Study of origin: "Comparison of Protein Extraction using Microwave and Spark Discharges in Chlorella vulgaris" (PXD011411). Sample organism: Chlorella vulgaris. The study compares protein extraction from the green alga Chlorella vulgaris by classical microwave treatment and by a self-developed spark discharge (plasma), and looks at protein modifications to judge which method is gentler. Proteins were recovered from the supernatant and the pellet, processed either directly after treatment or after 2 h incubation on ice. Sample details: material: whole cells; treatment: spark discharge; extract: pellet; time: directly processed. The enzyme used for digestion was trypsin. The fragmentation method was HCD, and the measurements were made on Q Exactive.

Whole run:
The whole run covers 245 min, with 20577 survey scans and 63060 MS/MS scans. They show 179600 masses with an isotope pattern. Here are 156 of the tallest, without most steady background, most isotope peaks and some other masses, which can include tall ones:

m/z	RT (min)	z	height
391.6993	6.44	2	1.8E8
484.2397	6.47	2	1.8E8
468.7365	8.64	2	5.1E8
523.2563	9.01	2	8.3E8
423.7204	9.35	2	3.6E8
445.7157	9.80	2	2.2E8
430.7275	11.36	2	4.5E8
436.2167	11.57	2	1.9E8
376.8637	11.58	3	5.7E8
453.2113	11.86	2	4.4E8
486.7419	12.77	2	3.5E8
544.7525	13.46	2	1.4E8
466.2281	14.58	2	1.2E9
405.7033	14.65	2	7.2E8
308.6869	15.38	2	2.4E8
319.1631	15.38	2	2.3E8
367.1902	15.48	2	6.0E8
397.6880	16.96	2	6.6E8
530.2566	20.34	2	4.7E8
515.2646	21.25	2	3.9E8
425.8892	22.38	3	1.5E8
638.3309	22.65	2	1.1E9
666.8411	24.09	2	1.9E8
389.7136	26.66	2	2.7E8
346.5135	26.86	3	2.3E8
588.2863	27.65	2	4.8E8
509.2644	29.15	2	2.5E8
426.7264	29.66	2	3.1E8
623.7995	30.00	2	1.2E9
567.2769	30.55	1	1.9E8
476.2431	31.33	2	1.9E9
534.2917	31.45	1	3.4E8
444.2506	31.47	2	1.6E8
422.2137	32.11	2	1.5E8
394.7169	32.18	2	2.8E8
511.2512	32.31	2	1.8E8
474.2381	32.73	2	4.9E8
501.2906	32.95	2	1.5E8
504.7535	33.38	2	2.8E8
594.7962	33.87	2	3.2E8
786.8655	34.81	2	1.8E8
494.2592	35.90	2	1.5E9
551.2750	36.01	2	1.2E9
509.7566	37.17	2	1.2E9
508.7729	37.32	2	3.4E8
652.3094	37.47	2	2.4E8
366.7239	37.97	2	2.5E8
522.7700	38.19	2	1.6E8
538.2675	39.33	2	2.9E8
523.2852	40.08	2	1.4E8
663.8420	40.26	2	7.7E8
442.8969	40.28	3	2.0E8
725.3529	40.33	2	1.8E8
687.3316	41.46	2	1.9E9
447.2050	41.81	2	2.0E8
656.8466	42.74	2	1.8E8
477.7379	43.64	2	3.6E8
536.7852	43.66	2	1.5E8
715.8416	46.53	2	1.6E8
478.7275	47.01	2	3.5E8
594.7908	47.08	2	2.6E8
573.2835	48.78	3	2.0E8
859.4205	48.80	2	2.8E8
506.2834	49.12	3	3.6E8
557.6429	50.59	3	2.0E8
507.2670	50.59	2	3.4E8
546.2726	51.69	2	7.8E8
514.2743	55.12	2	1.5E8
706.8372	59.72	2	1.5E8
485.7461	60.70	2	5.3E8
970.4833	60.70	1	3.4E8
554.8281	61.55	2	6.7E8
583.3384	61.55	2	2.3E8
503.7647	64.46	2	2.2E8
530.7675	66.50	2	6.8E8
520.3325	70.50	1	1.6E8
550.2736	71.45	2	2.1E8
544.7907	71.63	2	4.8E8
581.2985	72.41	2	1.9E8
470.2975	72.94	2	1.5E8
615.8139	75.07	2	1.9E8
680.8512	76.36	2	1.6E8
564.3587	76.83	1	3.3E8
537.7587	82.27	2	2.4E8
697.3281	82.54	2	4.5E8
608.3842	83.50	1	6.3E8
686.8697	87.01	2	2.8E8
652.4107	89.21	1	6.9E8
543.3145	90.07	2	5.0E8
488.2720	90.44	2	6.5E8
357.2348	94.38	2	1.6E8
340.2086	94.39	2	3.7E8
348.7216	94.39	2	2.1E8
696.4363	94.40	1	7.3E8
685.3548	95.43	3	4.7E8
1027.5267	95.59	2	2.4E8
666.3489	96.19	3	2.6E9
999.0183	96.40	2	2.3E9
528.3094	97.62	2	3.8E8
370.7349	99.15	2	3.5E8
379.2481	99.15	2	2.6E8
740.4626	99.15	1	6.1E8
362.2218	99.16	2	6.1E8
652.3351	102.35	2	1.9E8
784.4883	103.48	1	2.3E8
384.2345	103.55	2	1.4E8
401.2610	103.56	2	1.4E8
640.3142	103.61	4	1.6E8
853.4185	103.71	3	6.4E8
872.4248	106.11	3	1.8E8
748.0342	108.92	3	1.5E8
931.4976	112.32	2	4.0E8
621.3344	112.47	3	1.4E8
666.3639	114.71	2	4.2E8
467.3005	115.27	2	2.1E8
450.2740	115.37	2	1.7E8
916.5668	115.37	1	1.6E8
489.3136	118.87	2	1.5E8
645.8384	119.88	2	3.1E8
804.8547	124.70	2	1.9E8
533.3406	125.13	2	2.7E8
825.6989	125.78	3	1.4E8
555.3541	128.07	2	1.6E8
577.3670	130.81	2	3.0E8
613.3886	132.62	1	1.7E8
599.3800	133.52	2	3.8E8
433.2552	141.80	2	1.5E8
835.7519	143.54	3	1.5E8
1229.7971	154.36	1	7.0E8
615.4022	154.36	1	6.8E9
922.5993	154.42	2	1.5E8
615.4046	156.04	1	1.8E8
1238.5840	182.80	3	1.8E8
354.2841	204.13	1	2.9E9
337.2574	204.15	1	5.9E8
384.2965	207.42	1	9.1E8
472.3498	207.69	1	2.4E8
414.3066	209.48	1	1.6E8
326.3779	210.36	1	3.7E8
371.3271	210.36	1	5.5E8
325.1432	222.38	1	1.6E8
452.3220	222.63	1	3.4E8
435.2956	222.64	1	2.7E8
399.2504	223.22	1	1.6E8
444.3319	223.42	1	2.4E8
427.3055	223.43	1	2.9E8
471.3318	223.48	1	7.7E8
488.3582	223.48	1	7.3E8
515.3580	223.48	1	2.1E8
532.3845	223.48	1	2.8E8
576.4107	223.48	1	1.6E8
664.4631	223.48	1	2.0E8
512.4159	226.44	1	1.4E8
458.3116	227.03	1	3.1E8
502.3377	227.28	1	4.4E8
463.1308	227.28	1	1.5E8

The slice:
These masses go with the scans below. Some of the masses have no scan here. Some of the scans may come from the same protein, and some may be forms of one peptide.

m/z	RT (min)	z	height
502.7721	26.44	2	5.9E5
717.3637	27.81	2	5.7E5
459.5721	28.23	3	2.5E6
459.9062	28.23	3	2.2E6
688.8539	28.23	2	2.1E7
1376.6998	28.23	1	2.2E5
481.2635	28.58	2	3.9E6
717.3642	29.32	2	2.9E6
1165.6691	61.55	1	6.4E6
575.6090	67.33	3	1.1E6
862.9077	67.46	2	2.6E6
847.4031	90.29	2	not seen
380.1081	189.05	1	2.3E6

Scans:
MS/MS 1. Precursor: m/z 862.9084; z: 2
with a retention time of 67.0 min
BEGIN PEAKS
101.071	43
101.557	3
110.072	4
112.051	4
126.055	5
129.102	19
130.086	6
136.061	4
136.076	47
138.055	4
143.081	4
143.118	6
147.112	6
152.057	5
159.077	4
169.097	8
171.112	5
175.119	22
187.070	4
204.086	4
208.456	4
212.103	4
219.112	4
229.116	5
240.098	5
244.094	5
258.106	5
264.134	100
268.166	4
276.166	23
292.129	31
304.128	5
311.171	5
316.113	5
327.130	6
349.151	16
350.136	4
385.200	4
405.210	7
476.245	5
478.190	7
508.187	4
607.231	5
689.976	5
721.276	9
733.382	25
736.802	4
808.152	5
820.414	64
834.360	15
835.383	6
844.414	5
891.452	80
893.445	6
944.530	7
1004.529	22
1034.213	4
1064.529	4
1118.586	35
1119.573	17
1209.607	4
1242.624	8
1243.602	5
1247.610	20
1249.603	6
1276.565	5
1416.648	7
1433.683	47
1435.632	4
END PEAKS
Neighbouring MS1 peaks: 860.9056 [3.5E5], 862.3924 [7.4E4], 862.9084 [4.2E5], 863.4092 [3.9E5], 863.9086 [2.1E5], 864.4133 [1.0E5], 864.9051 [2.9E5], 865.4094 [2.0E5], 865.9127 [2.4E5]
Peak assignments:
- a2, 264.13
- y9, 891.45
- y8, 820.41
- Y immonium, 136.08
- y14, 1433.68
- a1, 101.07
- y11, 1118.59
- b2, 292.13
- y7, 733.38
- y2, 276.17
- y10, 1004.53
- y1, 175.12
- y12, 1247.61
- b3, 349.15
- b7, 834.36
- b6, 721.28
- y14-NH3, 1416.65
- b4, 478.19
- y3, 405.21
- int EN, 244.09
- int GEE, 316.11
- y4, 476.25
- b5, 607.23
- int AS, 159.08
- int GE, 187.07
- int YGE, 350.14
What it could be: {"[+57.0215]-AYGEENLASGSLAETR": 0.65}
Source protein: Uncharacterized protein (D9Q98_008180, A0A9D4YSZ8), if the peptide is right

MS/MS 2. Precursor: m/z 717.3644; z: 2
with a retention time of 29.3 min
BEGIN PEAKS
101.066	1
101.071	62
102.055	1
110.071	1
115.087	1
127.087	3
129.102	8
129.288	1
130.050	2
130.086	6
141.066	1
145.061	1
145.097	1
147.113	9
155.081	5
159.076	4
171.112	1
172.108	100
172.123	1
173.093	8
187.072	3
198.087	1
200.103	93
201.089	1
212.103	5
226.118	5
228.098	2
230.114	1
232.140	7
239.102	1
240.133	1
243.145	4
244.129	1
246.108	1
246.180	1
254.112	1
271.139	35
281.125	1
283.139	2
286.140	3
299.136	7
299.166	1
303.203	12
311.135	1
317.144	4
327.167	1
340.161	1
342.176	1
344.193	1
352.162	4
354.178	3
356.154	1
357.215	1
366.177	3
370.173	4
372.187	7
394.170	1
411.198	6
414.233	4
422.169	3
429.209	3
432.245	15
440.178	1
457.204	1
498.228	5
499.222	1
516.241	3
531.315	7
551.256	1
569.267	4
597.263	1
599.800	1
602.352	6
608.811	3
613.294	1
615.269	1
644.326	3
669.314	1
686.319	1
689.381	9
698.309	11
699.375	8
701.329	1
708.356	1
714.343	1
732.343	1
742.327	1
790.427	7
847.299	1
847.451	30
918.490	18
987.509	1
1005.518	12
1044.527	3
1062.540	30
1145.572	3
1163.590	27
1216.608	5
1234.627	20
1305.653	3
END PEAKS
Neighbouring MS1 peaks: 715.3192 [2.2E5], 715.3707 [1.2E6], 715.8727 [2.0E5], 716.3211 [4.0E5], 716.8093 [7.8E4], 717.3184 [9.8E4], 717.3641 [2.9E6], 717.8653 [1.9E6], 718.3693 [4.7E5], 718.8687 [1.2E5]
Peak assignments:
- a2, 172.11
- b2, 200.10
- a1, 101.07
- b3, 271.14
- y12, 1062.54
- y9, 847.45
- y13, 1163.59
- y14, 1234.63
- y10, 918.49
- y4, 432.25
- y11, 1005.52
- y3, 303.20
- y7, 689.38
- y1, 147.11
- y1-H2O, 129.10
- int AT, 173.09
- b4, 372.19
- y5, 531.32
- y8, 790.43
- y1-NH3, 130.09
- b5-H2O, 411.20
- y6, 602.35
- y14-H2O, 1216.61
- int AT-H2O, 155.08
- int AAT-H2O, 226.12
- int ATG-H2O, 212.10
- b6-H2O, 498.23
- int ATGS, 317.14
- int TG, 159.08
- a3, 243.15
- y4-H2O, 414.23
- b7-H2O, 569.27
- y14-H2O 2+, 608.81
- b5, 429.21
- b4-H2O, 354.18
- y15, 1305.65
- y13-H2O, 1145.57
- b6, 516.24
- y12-H2O, 1044.53
- y15-H2O 2+, 644.33
- int EG, 187.07
- int VEG, 286.14
- int TGS-H2O, 228.10
- int TGS, 246.11
- E immonium, 102.06
- int AT-CO, 145.10
- a4, 344.19
- int TG-H2O, 141.07
- int ATG, 230.11
- int AAT, 244.13
- y2, 246.18
- int AV, 171.11
- int GS, 145.06
- parent-H2O 2+, 708.36
- y11-H2O, 987.51
What it could be: {"[+57.0215]-AAATGSAGTSAVEGVK": 0.85}
Source protein: Uncharacterized protein (D9Q98_008180, A0A9D4YSZ8)

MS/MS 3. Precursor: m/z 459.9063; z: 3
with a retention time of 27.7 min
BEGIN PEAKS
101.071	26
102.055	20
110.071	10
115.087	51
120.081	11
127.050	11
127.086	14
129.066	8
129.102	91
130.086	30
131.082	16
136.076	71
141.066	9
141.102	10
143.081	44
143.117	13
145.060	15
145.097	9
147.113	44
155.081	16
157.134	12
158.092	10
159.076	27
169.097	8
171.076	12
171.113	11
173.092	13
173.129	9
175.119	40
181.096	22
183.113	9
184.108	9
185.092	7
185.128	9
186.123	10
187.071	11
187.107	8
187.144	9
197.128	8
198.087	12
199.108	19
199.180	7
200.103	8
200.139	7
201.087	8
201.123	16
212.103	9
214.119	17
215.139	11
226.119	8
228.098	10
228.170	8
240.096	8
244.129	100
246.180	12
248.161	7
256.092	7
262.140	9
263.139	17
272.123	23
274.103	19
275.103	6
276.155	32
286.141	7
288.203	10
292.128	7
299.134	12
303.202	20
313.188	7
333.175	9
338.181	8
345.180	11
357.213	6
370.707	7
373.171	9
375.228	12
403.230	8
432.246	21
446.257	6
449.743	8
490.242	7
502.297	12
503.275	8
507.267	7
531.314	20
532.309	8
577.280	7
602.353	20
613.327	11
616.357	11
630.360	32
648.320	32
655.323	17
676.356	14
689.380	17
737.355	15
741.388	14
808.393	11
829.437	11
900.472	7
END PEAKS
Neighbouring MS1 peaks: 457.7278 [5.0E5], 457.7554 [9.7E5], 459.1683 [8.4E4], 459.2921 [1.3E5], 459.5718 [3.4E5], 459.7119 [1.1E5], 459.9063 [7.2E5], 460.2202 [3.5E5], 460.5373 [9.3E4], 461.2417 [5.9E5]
Peak assignments:
- int AAT, 244.13
- y1-H2O, 129.10
- a2, 115.09
- b2, 143.08
- y1, 147.11
- y1-NH3, 130.09
- y4, 432.25
- y5, 531.31
- E immonium, 102.06
- y6, 602.35
- y3, 303.20
- y7, 689.38
- b3, 214.12
- y2, 246.18
- y9-H2O, 829.44
- a3, 186.12
- y2-H2O, 228.17
- int AAT-H2O, 226.12
- y10-H2O, 900.47
- int VEG, 286.14
What it could be: {"AAATGSAGTSAVEGVK as its M+1 isotope": 0.99}
Source protein: Uncharacterized protein (D9Q98_008180, A0A9D4YSZ8)

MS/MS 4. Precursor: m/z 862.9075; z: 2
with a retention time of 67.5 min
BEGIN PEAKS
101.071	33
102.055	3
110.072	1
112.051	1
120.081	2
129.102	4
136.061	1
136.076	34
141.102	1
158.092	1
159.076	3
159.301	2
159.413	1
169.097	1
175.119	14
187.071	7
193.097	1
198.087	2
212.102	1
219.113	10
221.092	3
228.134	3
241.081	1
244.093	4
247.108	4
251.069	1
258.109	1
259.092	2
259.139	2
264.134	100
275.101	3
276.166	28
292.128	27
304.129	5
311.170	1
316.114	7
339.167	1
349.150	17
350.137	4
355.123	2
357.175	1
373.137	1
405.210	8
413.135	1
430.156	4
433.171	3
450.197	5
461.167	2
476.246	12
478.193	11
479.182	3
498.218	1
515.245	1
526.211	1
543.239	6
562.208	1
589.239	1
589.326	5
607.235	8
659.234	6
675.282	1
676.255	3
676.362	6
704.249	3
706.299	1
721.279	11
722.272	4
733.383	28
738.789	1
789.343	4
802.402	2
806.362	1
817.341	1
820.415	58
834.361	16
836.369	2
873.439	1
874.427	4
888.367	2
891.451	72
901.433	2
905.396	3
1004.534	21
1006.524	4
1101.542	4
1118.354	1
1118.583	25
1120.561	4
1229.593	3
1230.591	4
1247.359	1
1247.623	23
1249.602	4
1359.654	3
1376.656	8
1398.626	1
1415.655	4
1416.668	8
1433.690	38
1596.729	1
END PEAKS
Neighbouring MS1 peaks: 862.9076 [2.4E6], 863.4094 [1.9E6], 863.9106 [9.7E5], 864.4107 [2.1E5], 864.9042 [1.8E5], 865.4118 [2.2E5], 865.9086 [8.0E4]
Peak assignments:
- a2, 264.13
- y9, 891.45
- y8, 820.42
- y14, 1433.69
- Y immonium, 136.08
- a1, 101.07
- y7, 733.38
- y2, 276.17
- b2, 292.13
- y11, 1118.58
- y12, 1247.62
- y10, 1004.53
- b3, 349.15
- b7, 834.36
- y1, 175.12
- y4, 476.25
- b4, 478.19
- b6, 721.28
- y13, 1376.66
- y14-NH3, 1416.67
- y3, 405.21
- b5, 607.24
- int GE, 187.07
- int GEE, 316.11
- y6, 676.36
- y5, 589.33
- a4, 450.20
- int GEEN, 430.16
- y11-NH3, 1101.54
- int EN, 244.09
- y12-NH3, 1230.59
- y9-NH3, 874.43
- int YGE, 350.14
- int NL, 228.13
- b6-NH3, 704.25
- int YG, 221.09
- b8, 905.40
- E immonium, 102.06
- int AS, 159.08
- int EE, 259.09
- y8-H2O, 802.40
- y2-NH3, 259.14
- b8-NH3, 888.37
- int EEN-H2O, 355.12
- int YG-CO, 193.10
- int ENL-H2O, 339.17
- y1-NH3, 158.09
- int EEN, 373.14
- y9-H2O, 873.44
- int EE-H2O, 241.08
- b7-NH3, 817.34
- a7, 806.36
- int ENL, 357.18
What it could be: {"[+57.0215]-AYGEENLASGSLAETR": 0.45}
Source protein: Uncharacterized protein (D9Q98_008180, A0A9D4YSZ8), if the peptide is right

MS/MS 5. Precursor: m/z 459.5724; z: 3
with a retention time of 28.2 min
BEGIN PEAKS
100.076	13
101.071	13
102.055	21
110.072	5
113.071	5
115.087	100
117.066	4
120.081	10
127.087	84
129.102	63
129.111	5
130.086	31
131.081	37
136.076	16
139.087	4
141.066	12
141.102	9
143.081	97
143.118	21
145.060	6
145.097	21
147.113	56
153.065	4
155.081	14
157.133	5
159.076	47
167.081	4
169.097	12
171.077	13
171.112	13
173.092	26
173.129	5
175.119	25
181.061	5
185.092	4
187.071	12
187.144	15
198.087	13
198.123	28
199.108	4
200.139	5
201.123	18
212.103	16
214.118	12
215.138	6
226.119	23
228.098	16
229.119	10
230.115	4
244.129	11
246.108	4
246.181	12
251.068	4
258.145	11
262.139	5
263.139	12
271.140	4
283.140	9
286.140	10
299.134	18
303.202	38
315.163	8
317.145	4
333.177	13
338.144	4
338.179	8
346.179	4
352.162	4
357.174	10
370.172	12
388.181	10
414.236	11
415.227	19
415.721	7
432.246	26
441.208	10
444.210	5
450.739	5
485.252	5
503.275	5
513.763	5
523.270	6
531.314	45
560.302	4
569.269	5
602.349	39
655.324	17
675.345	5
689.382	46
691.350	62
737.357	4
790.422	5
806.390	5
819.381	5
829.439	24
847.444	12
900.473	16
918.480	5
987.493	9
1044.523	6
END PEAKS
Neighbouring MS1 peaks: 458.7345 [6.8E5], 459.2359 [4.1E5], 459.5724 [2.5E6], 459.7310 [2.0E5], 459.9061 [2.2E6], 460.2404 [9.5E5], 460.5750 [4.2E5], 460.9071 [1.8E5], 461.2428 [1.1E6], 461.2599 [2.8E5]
Against scan 2, this peptide measures about 57.02 Da lighter. The peaks in common include that scan's y3, y4, y5, y6, y7, y8, y9 and y10. Moved by the same mass: that scan's b2 to 143.08, b3 to 214.12, b4 to 315.16.
Peak assignments:
- a2, 115.09
- b2, 143.08
- y1-H2O, 129.10
- y1, 147.11
- int TG, 159.08
- y7, 689.38
- y5, 531.31
- y6, 602.35
- y3, 303.20
- int TG-CO, 131.08
- y1-NH3, 130.09
- y4, 432.25
- int AT, 173.09
- y9-H2O, 829.44
- int AAT-H2O, 226.12
- int AT-CO, 145.10
- int AV-CO, 143.12
- E immonium, 102.06
- int VE-CO, 201.12
- int ATG-H2O, 212.10
- int TGS-H2O, 228.10
- y10-H2O, 900.47
- int AT-H2O, 155.08
- int AV, 171.11
- y2, 246.18
- b3, 214.12
- int EG, 187.07
- y9, 847.44
- int TG-H2O, 141.07
- y4-H2O, 414.24
- int SAV, 258.15
- int AAT, 244.13
- int VE, 229.12
- int VEG, 286.14
- int AVEG, 357.17
- b6-H2O, 441.21
- b4, 315.16
- y12-H2O, 1044.52
- int GS, 145.06
- b8-H2O, 569.27
- y10-H2O 2+, 450.74
- y8, 790.42
- y10, 918.48
- int ATGS, 317.15
- int TGS, 246.11
- int ATG, 230.12
- int GS-CO, 117.07
What it could be: {"AAATGSAGTSAVEGVK": 0.99}
Source protein: Uncharacterized protein (D9Q98_008180, A0A9D4YSZ8)

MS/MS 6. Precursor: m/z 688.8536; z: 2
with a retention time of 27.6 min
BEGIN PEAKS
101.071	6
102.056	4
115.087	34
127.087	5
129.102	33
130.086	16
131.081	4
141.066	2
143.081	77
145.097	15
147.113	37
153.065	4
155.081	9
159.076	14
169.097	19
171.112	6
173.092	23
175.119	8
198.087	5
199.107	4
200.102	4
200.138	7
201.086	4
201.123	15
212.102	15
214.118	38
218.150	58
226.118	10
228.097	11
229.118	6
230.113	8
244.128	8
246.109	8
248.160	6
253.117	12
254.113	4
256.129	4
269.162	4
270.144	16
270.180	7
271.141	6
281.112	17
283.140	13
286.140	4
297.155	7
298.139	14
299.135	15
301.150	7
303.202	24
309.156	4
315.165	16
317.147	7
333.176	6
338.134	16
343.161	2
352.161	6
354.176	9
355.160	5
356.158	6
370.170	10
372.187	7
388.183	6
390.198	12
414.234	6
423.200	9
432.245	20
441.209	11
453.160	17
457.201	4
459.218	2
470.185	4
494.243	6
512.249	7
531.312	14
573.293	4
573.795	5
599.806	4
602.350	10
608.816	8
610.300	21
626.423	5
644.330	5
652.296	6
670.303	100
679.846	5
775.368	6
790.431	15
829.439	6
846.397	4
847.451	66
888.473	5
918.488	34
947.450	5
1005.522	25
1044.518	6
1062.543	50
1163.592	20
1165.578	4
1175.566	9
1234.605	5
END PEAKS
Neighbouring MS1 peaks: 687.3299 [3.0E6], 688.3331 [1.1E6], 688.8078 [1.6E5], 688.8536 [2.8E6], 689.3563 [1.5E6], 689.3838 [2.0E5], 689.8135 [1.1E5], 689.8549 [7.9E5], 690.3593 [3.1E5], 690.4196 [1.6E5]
The same neutral mass as scan 5, at another charge. Shared peaks include that scan's y1, y3, y4, y5, y6, y8, y9 and y10.
Peak assignments:
- b2, 143.08
- y9, 847.45
- y12, 1062.54
- b3, 214.12
- y1, 147.11
- a2, 115.09
- y10, 918.49
- y1-H2O, 129.10
- y11, 1005.52
- y3, 303.20
- int AT, 173.09
- y4, 432.25
- y13, 1163.59
- b4, 315.17
- y1-NH3, 130.09
- int AT-CO, 145.10
- y8, 790.43
- int VE-CO, 201.12
- int ATG-H2O, 212.10
- int TG, 159.08
- y5, 531.31
- b6-H2O, 441.21
- int TGS-H2O, 228.10
- int AAT-H2O, 226.12
- y6, 602.35
- b5-H2O, 354.18
- int AT-H2O, 155.08
- int TGS, 246.11
- int ATG, 230.11
- y14-H2O 2+, 608.82
- int AAT, 244.13
- int AATG, 301.15
- b4-H2O, 297.16
- int ATGS, 317.15
- b7-H2O, 512.25
- b5, 372.19
- int VE, 229.12
- y4-H2O, 414.23
- y9-H2O, 829.44
- int AV, 171.11
- parent-H2O 2+, 679.85
- y15-H2O 2+, 644.33
- y13-H2O 2+ isotope, 573.80
- E immonium, 102.06
- y13-H2O 2+, 573.29
- int TG-CO, 131.08
- int VEG, 286.14
- b11, 846.40
- int TG-H2O, 141.07
- b6, 459.22
What it could be: {"AAATGSAGTSAVEGVK": 0.99}
Source protein: Uncharacterized protein (D9Q98_008180, A0A9D4YSZ8)

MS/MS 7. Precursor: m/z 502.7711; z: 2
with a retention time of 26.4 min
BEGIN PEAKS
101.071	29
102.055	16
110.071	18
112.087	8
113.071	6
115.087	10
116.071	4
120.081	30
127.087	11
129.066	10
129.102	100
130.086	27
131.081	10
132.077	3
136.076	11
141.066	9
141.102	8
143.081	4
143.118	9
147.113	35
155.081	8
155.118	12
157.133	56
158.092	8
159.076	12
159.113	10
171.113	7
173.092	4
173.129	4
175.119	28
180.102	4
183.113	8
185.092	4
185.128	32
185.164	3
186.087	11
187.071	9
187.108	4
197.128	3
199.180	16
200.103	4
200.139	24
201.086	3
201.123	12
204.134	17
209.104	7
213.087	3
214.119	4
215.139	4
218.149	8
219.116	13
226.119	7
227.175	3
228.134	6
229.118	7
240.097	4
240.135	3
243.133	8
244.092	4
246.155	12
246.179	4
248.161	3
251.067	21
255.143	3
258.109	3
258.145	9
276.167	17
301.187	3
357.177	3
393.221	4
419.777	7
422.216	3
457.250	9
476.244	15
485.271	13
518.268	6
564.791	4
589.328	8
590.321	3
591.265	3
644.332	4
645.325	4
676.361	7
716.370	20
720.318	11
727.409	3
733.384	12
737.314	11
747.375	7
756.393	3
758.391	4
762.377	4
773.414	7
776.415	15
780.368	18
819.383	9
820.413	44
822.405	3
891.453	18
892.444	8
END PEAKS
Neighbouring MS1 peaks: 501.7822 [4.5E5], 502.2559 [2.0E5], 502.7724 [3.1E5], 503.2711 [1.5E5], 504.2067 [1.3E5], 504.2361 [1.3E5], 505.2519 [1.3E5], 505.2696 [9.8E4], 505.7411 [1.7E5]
Peak assignments:
- a2, 157.13
- y8, 820.41
- b2, 185.13
- y1, 175.12
- y9, 891.45
- y2, 276.17
- E immonium, 102.06
- y4, 476.24
- y7, 733.38
- int GSL, 258.15
- y1-NH3, 158.09
- y5, 589.33
- R-NH3 immonium, 112.09
- y6, 676.36
- int GSL-H2O, 240.14
What it could be: {"LASGSLAETR": 0.99}
Source protein: Uncharacterized protein (D9Q98_008180, A0A9D4YSZ8)

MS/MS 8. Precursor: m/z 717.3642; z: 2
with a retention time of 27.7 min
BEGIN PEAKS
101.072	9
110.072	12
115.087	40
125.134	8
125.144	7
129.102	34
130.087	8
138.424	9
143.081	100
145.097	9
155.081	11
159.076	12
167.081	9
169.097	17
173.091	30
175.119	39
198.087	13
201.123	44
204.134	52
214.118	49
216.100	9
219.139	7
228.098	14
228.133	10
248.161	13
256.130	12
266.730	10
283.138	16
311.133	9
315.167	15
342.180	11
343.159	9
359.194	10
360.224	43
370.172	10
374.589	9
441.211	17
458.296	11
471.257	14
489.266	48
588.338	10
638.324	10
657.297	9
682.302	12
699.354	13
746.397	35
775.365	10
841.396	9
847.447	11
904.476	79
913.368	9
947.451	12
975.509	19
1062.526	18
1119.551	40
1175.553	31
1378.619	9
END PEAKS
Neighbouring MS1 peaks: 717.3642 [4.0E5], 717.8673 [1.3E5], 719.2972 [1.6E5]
Peak assignments: none
What it could be: unassigned

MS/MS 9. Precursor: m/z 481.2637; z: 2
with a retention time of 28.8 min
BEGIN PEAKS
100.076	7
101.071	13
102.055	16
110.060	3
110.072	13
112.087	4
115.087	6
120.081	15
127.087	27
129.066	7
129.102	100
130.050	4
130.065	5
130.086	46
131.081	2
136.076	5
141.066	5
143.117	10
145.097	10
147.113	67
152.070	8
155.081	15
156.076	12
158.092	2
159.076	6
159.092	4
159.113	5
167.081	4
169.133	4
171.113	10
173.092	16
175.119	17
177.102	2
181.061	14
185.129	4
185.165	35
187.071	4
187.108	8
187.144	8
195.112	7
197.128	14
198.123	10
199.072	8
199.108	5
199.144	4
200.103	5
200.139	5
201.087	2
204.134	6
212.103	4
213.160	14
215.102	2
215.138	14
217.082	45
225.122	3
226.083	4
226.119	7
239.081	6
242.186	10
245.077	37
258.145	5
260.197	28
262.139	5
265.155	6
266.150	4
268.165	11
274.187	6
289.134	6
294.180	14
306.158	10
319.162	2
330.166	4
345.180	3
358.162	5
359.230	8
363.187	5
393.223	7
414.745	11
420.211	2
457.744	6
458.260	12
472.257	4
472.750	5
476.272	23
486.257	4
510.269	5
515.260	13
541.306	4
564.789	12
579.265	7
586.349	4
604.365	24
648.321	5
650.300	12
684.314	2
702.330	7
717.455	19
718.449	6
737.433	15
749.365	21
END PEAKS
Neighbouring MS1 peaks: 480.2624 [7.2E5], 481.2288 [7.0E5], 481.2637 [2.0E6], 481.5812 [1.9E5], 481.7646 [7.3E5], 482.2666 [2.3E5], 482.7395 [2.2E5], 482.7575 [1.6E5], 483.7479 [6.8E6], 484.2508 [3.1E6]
Peak assignments:
- y1-H2O, 129.10
- y1, 147.11
- y1-NH3, 130.09
- a2, 217.08
- b2, 245.08
- y2, 260.20
- y5, 604.37
- y4, 476.27
- y6, 717.46
- E immonium, 102.06
- y4-H2O, 458.26
- y7-H2O 2+, 414.75
- y2-H2O, 242.19
- y6 2+, 359.23
- b6, 702.33
- parent-NH3 2+, 472.75
- b3, 358.16
- parent-H2O 2+, 472.26
- a3, 330.17
- b4, 486.26
- y5-H2O, 586.35
- int KSE, 345.18
- b6-H2O, 684.31
What it could be: {"DELKSELK": 0.95}
Source protein: Uncharacterized protein (D9Q98_008180, A0A9D4YSZ8)

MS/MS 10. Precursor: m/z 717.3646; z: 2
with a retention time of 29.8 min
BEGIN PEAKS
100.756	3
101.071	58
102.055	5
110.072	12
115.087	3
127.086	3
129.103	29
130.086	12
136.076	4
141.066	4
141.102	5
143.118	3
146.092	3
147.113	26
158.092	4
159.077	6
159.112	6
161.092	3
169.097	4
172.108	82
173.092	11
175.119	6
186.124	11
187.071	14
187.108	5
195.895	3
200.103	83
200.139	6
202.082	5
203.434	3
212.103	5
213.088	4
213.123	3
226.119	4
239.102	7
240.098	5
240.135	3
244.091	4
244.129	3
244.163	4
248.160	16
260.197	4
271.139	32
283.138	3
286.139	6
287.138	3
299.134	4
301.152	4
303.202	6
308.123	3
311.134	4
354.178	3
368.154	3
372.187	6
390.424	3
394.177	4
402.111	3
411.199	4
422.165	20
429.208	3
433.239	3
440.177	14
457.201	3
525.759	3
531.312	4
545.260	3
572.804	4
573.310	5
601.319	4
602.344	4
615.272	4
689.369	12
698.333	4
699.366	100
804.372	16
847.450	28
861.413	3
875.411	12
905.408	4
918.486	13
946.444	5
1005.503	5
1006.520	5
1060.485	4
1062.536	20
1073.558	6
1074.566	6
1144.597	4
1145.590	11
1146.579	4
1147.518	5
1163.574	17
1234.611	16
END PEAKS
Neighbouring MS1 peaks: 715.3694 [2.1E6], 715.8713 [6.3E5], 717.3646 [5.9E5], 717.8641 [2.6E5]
The same precursor as scan 2. Recurring here: that scan's y3, y5, y6, y9, y10, y12, y13 and y14.
Peak assignments:
- b2, 200.10
- a2, 172.11
- a1, 101.07
- b3, 271.14
- y1-H2O, 129.10
- y9, 847.45
- y1, 147.11
- y12, 1062.54
- y13, 1163.57
- y14, 1234.61
- int EG, 187.07
- y10, 918.49
- y1-NH3, 130.09
- int AT, 173.09
- y13-H2O, 1145.59
- b4, 372.19
- int VEG, 286.14
- y3, 303.20
- int TG, 159.08
- E immonium, 102.06
- int AAT-H2O, 226.12
- y5, 531.31
- int AATG, 301.15
- y6, 602.34
- int TG-H2O, 141.07
- b5-H2O, 411.20
- b5, 429.21
- b4-H2O, 354.18
- int AAT, 244.13
What it could be: {"[+57.0215]-AAATGSAGTSAVEGVK": 0.70}
Source protein: Uncharacterized protein (D9Q98_008180, A0A9D4YSZ8), if the peptide is right

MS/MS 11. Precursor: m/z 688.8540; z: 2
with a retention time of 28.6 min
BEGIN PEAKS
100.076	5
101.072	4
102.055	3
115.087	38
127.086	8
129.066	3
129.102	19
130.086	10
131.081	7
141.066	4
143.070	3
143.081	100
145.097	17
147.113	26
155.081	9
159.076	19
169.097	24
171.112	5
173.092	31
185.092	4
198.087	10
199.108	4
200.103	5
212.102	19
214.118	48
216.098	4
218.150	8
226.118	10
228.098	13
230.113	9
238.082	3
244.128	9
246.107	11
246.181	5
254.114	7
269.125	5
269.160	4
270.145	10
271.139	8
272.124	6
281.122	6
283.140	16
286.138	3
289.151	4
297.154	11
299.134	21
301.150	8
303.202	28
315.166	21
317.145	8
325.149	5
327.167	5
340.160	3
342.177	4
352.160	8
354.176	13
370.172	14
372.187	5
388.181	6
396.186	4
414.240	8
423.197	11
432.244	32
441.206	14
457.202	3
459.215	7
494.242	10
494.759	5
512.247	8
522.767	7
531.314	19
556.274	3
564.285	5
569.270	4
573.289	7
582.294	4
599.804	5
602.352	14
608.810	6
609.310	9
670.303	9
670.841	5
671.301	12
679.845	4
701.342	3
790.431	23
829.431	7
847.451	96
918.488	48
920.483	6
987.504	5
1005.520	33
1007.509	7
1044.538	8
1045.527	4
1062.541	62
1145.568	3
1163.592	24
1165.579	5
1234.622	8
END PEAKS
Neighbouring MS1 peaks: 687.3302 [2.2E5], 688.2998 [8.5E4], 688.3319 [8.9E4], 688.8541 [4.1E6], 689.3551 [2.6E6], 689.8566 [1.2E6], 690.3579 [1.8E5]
The same precursor as scan 6. Recurring here: that scan's y5, y6, y8, y9, y10, y11, y12 and y13.
Peak assignments:
- b2, 143.08
- y9, 847.45
- y12, 1062.54
- b3, 214.12
- y10, 918.49
- a2, 115.09
- y11, 1005.52
- y4, 432.24
- int AT, 173.09
- y3, 303.20
- y1, 147.11
- y13, 1163.59
- y8, 790.43
- b4, 315.17
- y1-H2O, 129.10
- y5, 531.31
- int TG, 159.08
- int ATG-H2O, 212.10
- int AT-CO, 145.10
- b6-H2O, 441.21
- y6, 602.35
- int TGS-H2O, 228.10
- b5-H2O, 354.18
- b4-H2O, 297.15
- int TGS, 246.11
- int AAT-H2O, 226.12
- int GSA-H2O, 198.09
- y1-NH3, 130.09
- int ATG, 230.11
- int AT-H2O, 155.08
- int AAT, 244.13
- y14-H2O 2+ isotope, 609.31
- int AATG, 301.15
- int ATGS, 317.15
- y12-H2O, 1044.54
- b7-H2O, 512.25
- y14, 1234.62
- y13-H2O 2+, 573.29
- b6, 459.22
- int TG-CO, 131.08
- y12-H2O 2+, 522.77
- y14-H2O 2+, 608.81
- b5, 372.19
- y11-H2O, 987.50
- y2, 246.18
- int AV, 171.11
- int GSA, 216.10
- parent-H2O 2+, 679.85
- int TG-H2O, 141.07
- y13 2+, 582.29
- b8-H2O, 569.27
- int AG-CO, 101.07
- E immonium, 102.06
- int AG, 129.07
- int VEG, 286.14
- y13-H2O, 1145.57
What it could be: {"AAATGSAGTSAVEGVK": 0.99}
Source protein: Uncharacterized protein (D9Q98_008180, A0A9D4YSZ8)

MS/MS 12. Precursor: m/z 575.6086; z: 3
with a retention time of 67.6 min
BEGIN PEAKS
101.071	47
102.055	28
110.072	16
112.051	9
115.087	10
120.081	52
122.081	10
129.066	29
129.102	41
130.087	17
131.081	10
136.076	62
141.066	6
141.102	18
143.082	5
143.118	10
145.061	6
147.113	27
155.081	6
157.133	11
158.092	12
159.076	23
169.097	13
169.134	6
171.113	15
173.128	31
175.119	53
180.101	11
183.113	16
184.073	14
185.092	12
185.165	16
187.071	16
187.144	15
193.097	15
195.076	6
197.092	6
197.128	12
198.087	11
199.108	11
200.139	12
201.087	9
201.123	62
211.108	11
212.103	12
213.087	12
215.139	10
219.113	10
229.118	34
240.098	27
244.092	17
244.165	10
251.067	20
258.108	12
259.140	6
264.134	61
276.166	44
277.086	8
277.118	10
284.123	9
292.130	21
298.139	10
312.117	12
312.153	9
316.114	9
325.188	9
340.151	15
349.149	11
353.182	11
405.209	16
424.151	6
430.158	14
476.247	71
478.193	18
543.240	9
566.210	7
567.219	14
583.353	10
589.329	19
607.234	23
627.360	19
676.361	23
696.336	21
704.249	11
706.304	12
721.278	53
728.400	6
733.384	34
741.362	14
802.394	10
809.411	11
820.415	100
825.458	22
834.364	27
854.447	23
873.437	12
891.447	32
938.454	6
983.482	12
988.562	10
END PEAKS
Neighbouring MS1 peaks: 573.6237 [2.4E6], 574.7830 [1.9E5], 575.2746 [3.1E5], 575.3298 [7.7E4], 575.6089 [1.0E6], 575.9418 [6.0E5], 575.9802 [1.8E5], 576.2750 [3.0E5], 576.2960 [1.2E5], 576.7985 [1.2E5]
Relative to scan 7, the neutral mass is about 720.28 Da heavier. The peaks in common include that scan's y1, y2, y4, y5, y6, y7, y8 and y9.
Peak assignments:
- y8, 820.42
- y4, 476.25
- Y immonium, 136.08
- int SL, 201.12
- a2, 264.13
- b6, 721.28
- y1, 175.12
- a1, 101.07
- y2, 276.17
- y7, 733.38
- y9, 891.45
- int SL-CO, 173.13
- b1, 129.07
- E immonium, 102.06
- b7, 834.36
- y6, 676.36
- b5, 607.23
- int AS, 159.08
- b2, 292.13
- y5, 589.33
- b4, 478.19
- int EN, 244.09
- int GE, 187.07
- y3, 405.21
- int SL-H2O, 183.11
- int GEEN, 430.16
- y9-H2O, 873.44
- y1-NH3, 158.09
- b3, 349.15
- b6-NH3, 704.25
- int AS-CO, 131.08
- int AE, 201.09
- int GEE, 316.11
- int AS-H2O, 141.07
- int SG, 145.06
- y2-NH3, 259.14
What it could be: {"[+57.0215]-AYGEENLASGSLAETR": 0.85}
Source protein: Uncharacterized protein (D9Q98_008180, A0A9D4YSZ8)

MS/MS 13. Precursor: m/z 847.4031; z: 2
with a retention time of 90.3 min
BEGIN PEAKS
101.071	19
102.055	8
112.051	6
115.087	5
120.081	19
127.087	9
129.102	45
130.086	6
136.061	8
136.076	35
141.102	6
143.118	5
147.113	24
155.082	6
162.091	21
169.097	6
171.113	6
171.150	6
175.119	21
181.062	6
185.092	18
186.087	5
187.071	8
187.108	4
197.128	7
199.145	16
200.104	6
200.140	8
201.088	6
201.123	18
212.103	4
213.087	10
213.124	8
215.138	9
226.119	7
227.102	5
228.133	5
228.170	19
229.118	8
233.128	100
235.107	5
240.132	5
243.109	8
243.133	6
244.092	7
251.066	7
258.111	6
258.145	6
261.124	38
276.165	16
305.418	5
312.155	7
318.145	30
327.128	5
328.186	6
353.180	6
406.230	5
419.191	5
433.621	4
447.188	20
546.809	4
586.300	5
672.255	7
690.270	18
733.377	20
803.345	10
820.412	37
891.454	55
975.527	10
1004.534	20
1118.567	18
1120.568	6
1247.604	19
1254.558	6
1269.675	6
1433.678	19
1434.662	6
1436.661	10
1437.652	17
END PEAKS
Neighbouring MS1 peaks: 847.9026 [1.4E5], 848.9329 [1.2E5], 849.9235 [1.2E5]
Against scan 12, the neutral mass is about 31.01 Da lighter. Shared peaks include scan 12's y1, y2, y7, y8 and y9. Moved by the same mass: scan 12's b2 to 261.12, b3 to 318.15, b4 to 447.19, b6 to 690.27, b7 to 803.35.
Peak assignments:
- a2, 233.13
- y9, 891.45
- b2, 261.12
- y8, 820.41
- Y immonium, 136.08
- b3, 318.15
- y1, 175.12
- y7, 733.38
- y10, 1004.53
- b4, 447.19
- y14, 1433.68
- y12, 1247.60
- b6, 690.27
- int SL, 201.12
- y11, 1118.57
- y2, 276.17
- b7, 803.35
- int NL-CO, 200.14
- int GE, 187.07
- E immonium, 102.06
- b2-H2O, 243.11
- int EN, 244.09
- b6-H2O, 672.26
- int AE, 201.09
- int GSL, 258.15
- int GSL-H2O, 240.13
- a4, 419.19
- int NL, 228.13
What it could be: {"[+26.0157]-AYGEENLASGSLAETR": 0.80}
Source protein: Uncharacterized protein (D9Q98_008180, A0A9D4YSZ8), if the peptide is right

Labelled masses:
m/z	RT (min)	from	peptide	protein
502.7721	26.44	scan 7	LASGSLAETR	Uncharacterized protein (A0A9D4YSZ8)
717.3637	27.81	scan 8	unassigned	-
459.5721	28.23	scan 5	AAATGSAGTSAVEGVK	Uncharacterized protein (A0A9D4YSZ8)
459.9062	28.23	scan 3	AAATGSAGTSAVEGVK as its M+1 isotope	Uncharacterized protein (A0A9D4YSZ8)
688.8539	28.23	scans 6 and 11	AAATGSAGTSAVEGVK	Uncharacterized protein (A0A9D4YSZ8)
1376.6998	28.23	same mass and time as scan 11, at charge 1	AAATGSAGTSAVEGVK	Uncharacterized protein (A0A9D4YSZ8)
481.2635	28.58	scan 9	DELKSELK	Uncharacterized protein (A0A9D4YSZ8)
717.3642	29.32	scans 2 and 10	[+57.0215]-AAATGSAGTSAVEGVK	Uncharacterized protein (A0A9D4YSZ8)
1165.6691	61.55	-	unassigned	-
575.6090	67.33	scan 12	[+57.0215]-AYGEENLASGSLAETR	Uncharacterized protein (A0A9D4YSZ8)
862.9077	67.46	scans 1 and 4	[+57.0215]-AYGEENLASGSLAETR (uncertain)	Uncharacterized protein (A0A9D4YSZ8), if the peptide is right
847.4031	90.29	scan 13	[+26.0157]-AYGEENLASGSLAETR (uncertain)	Uncharacterized protein (A0A9D4YSZ8), if the peptide is right
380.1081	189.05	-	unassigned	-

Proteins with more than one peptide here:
- Scans 2, 3, 5, 6, 7, 9, 11 and 12: 4 peptides of Uncharacterized protein (D9Q98_008180, A0A9D4YSZ8). These scans cover residues 707-738 and 753-760 of its 764 residues. Scans 1, 4, 10 and 13 may belong here too.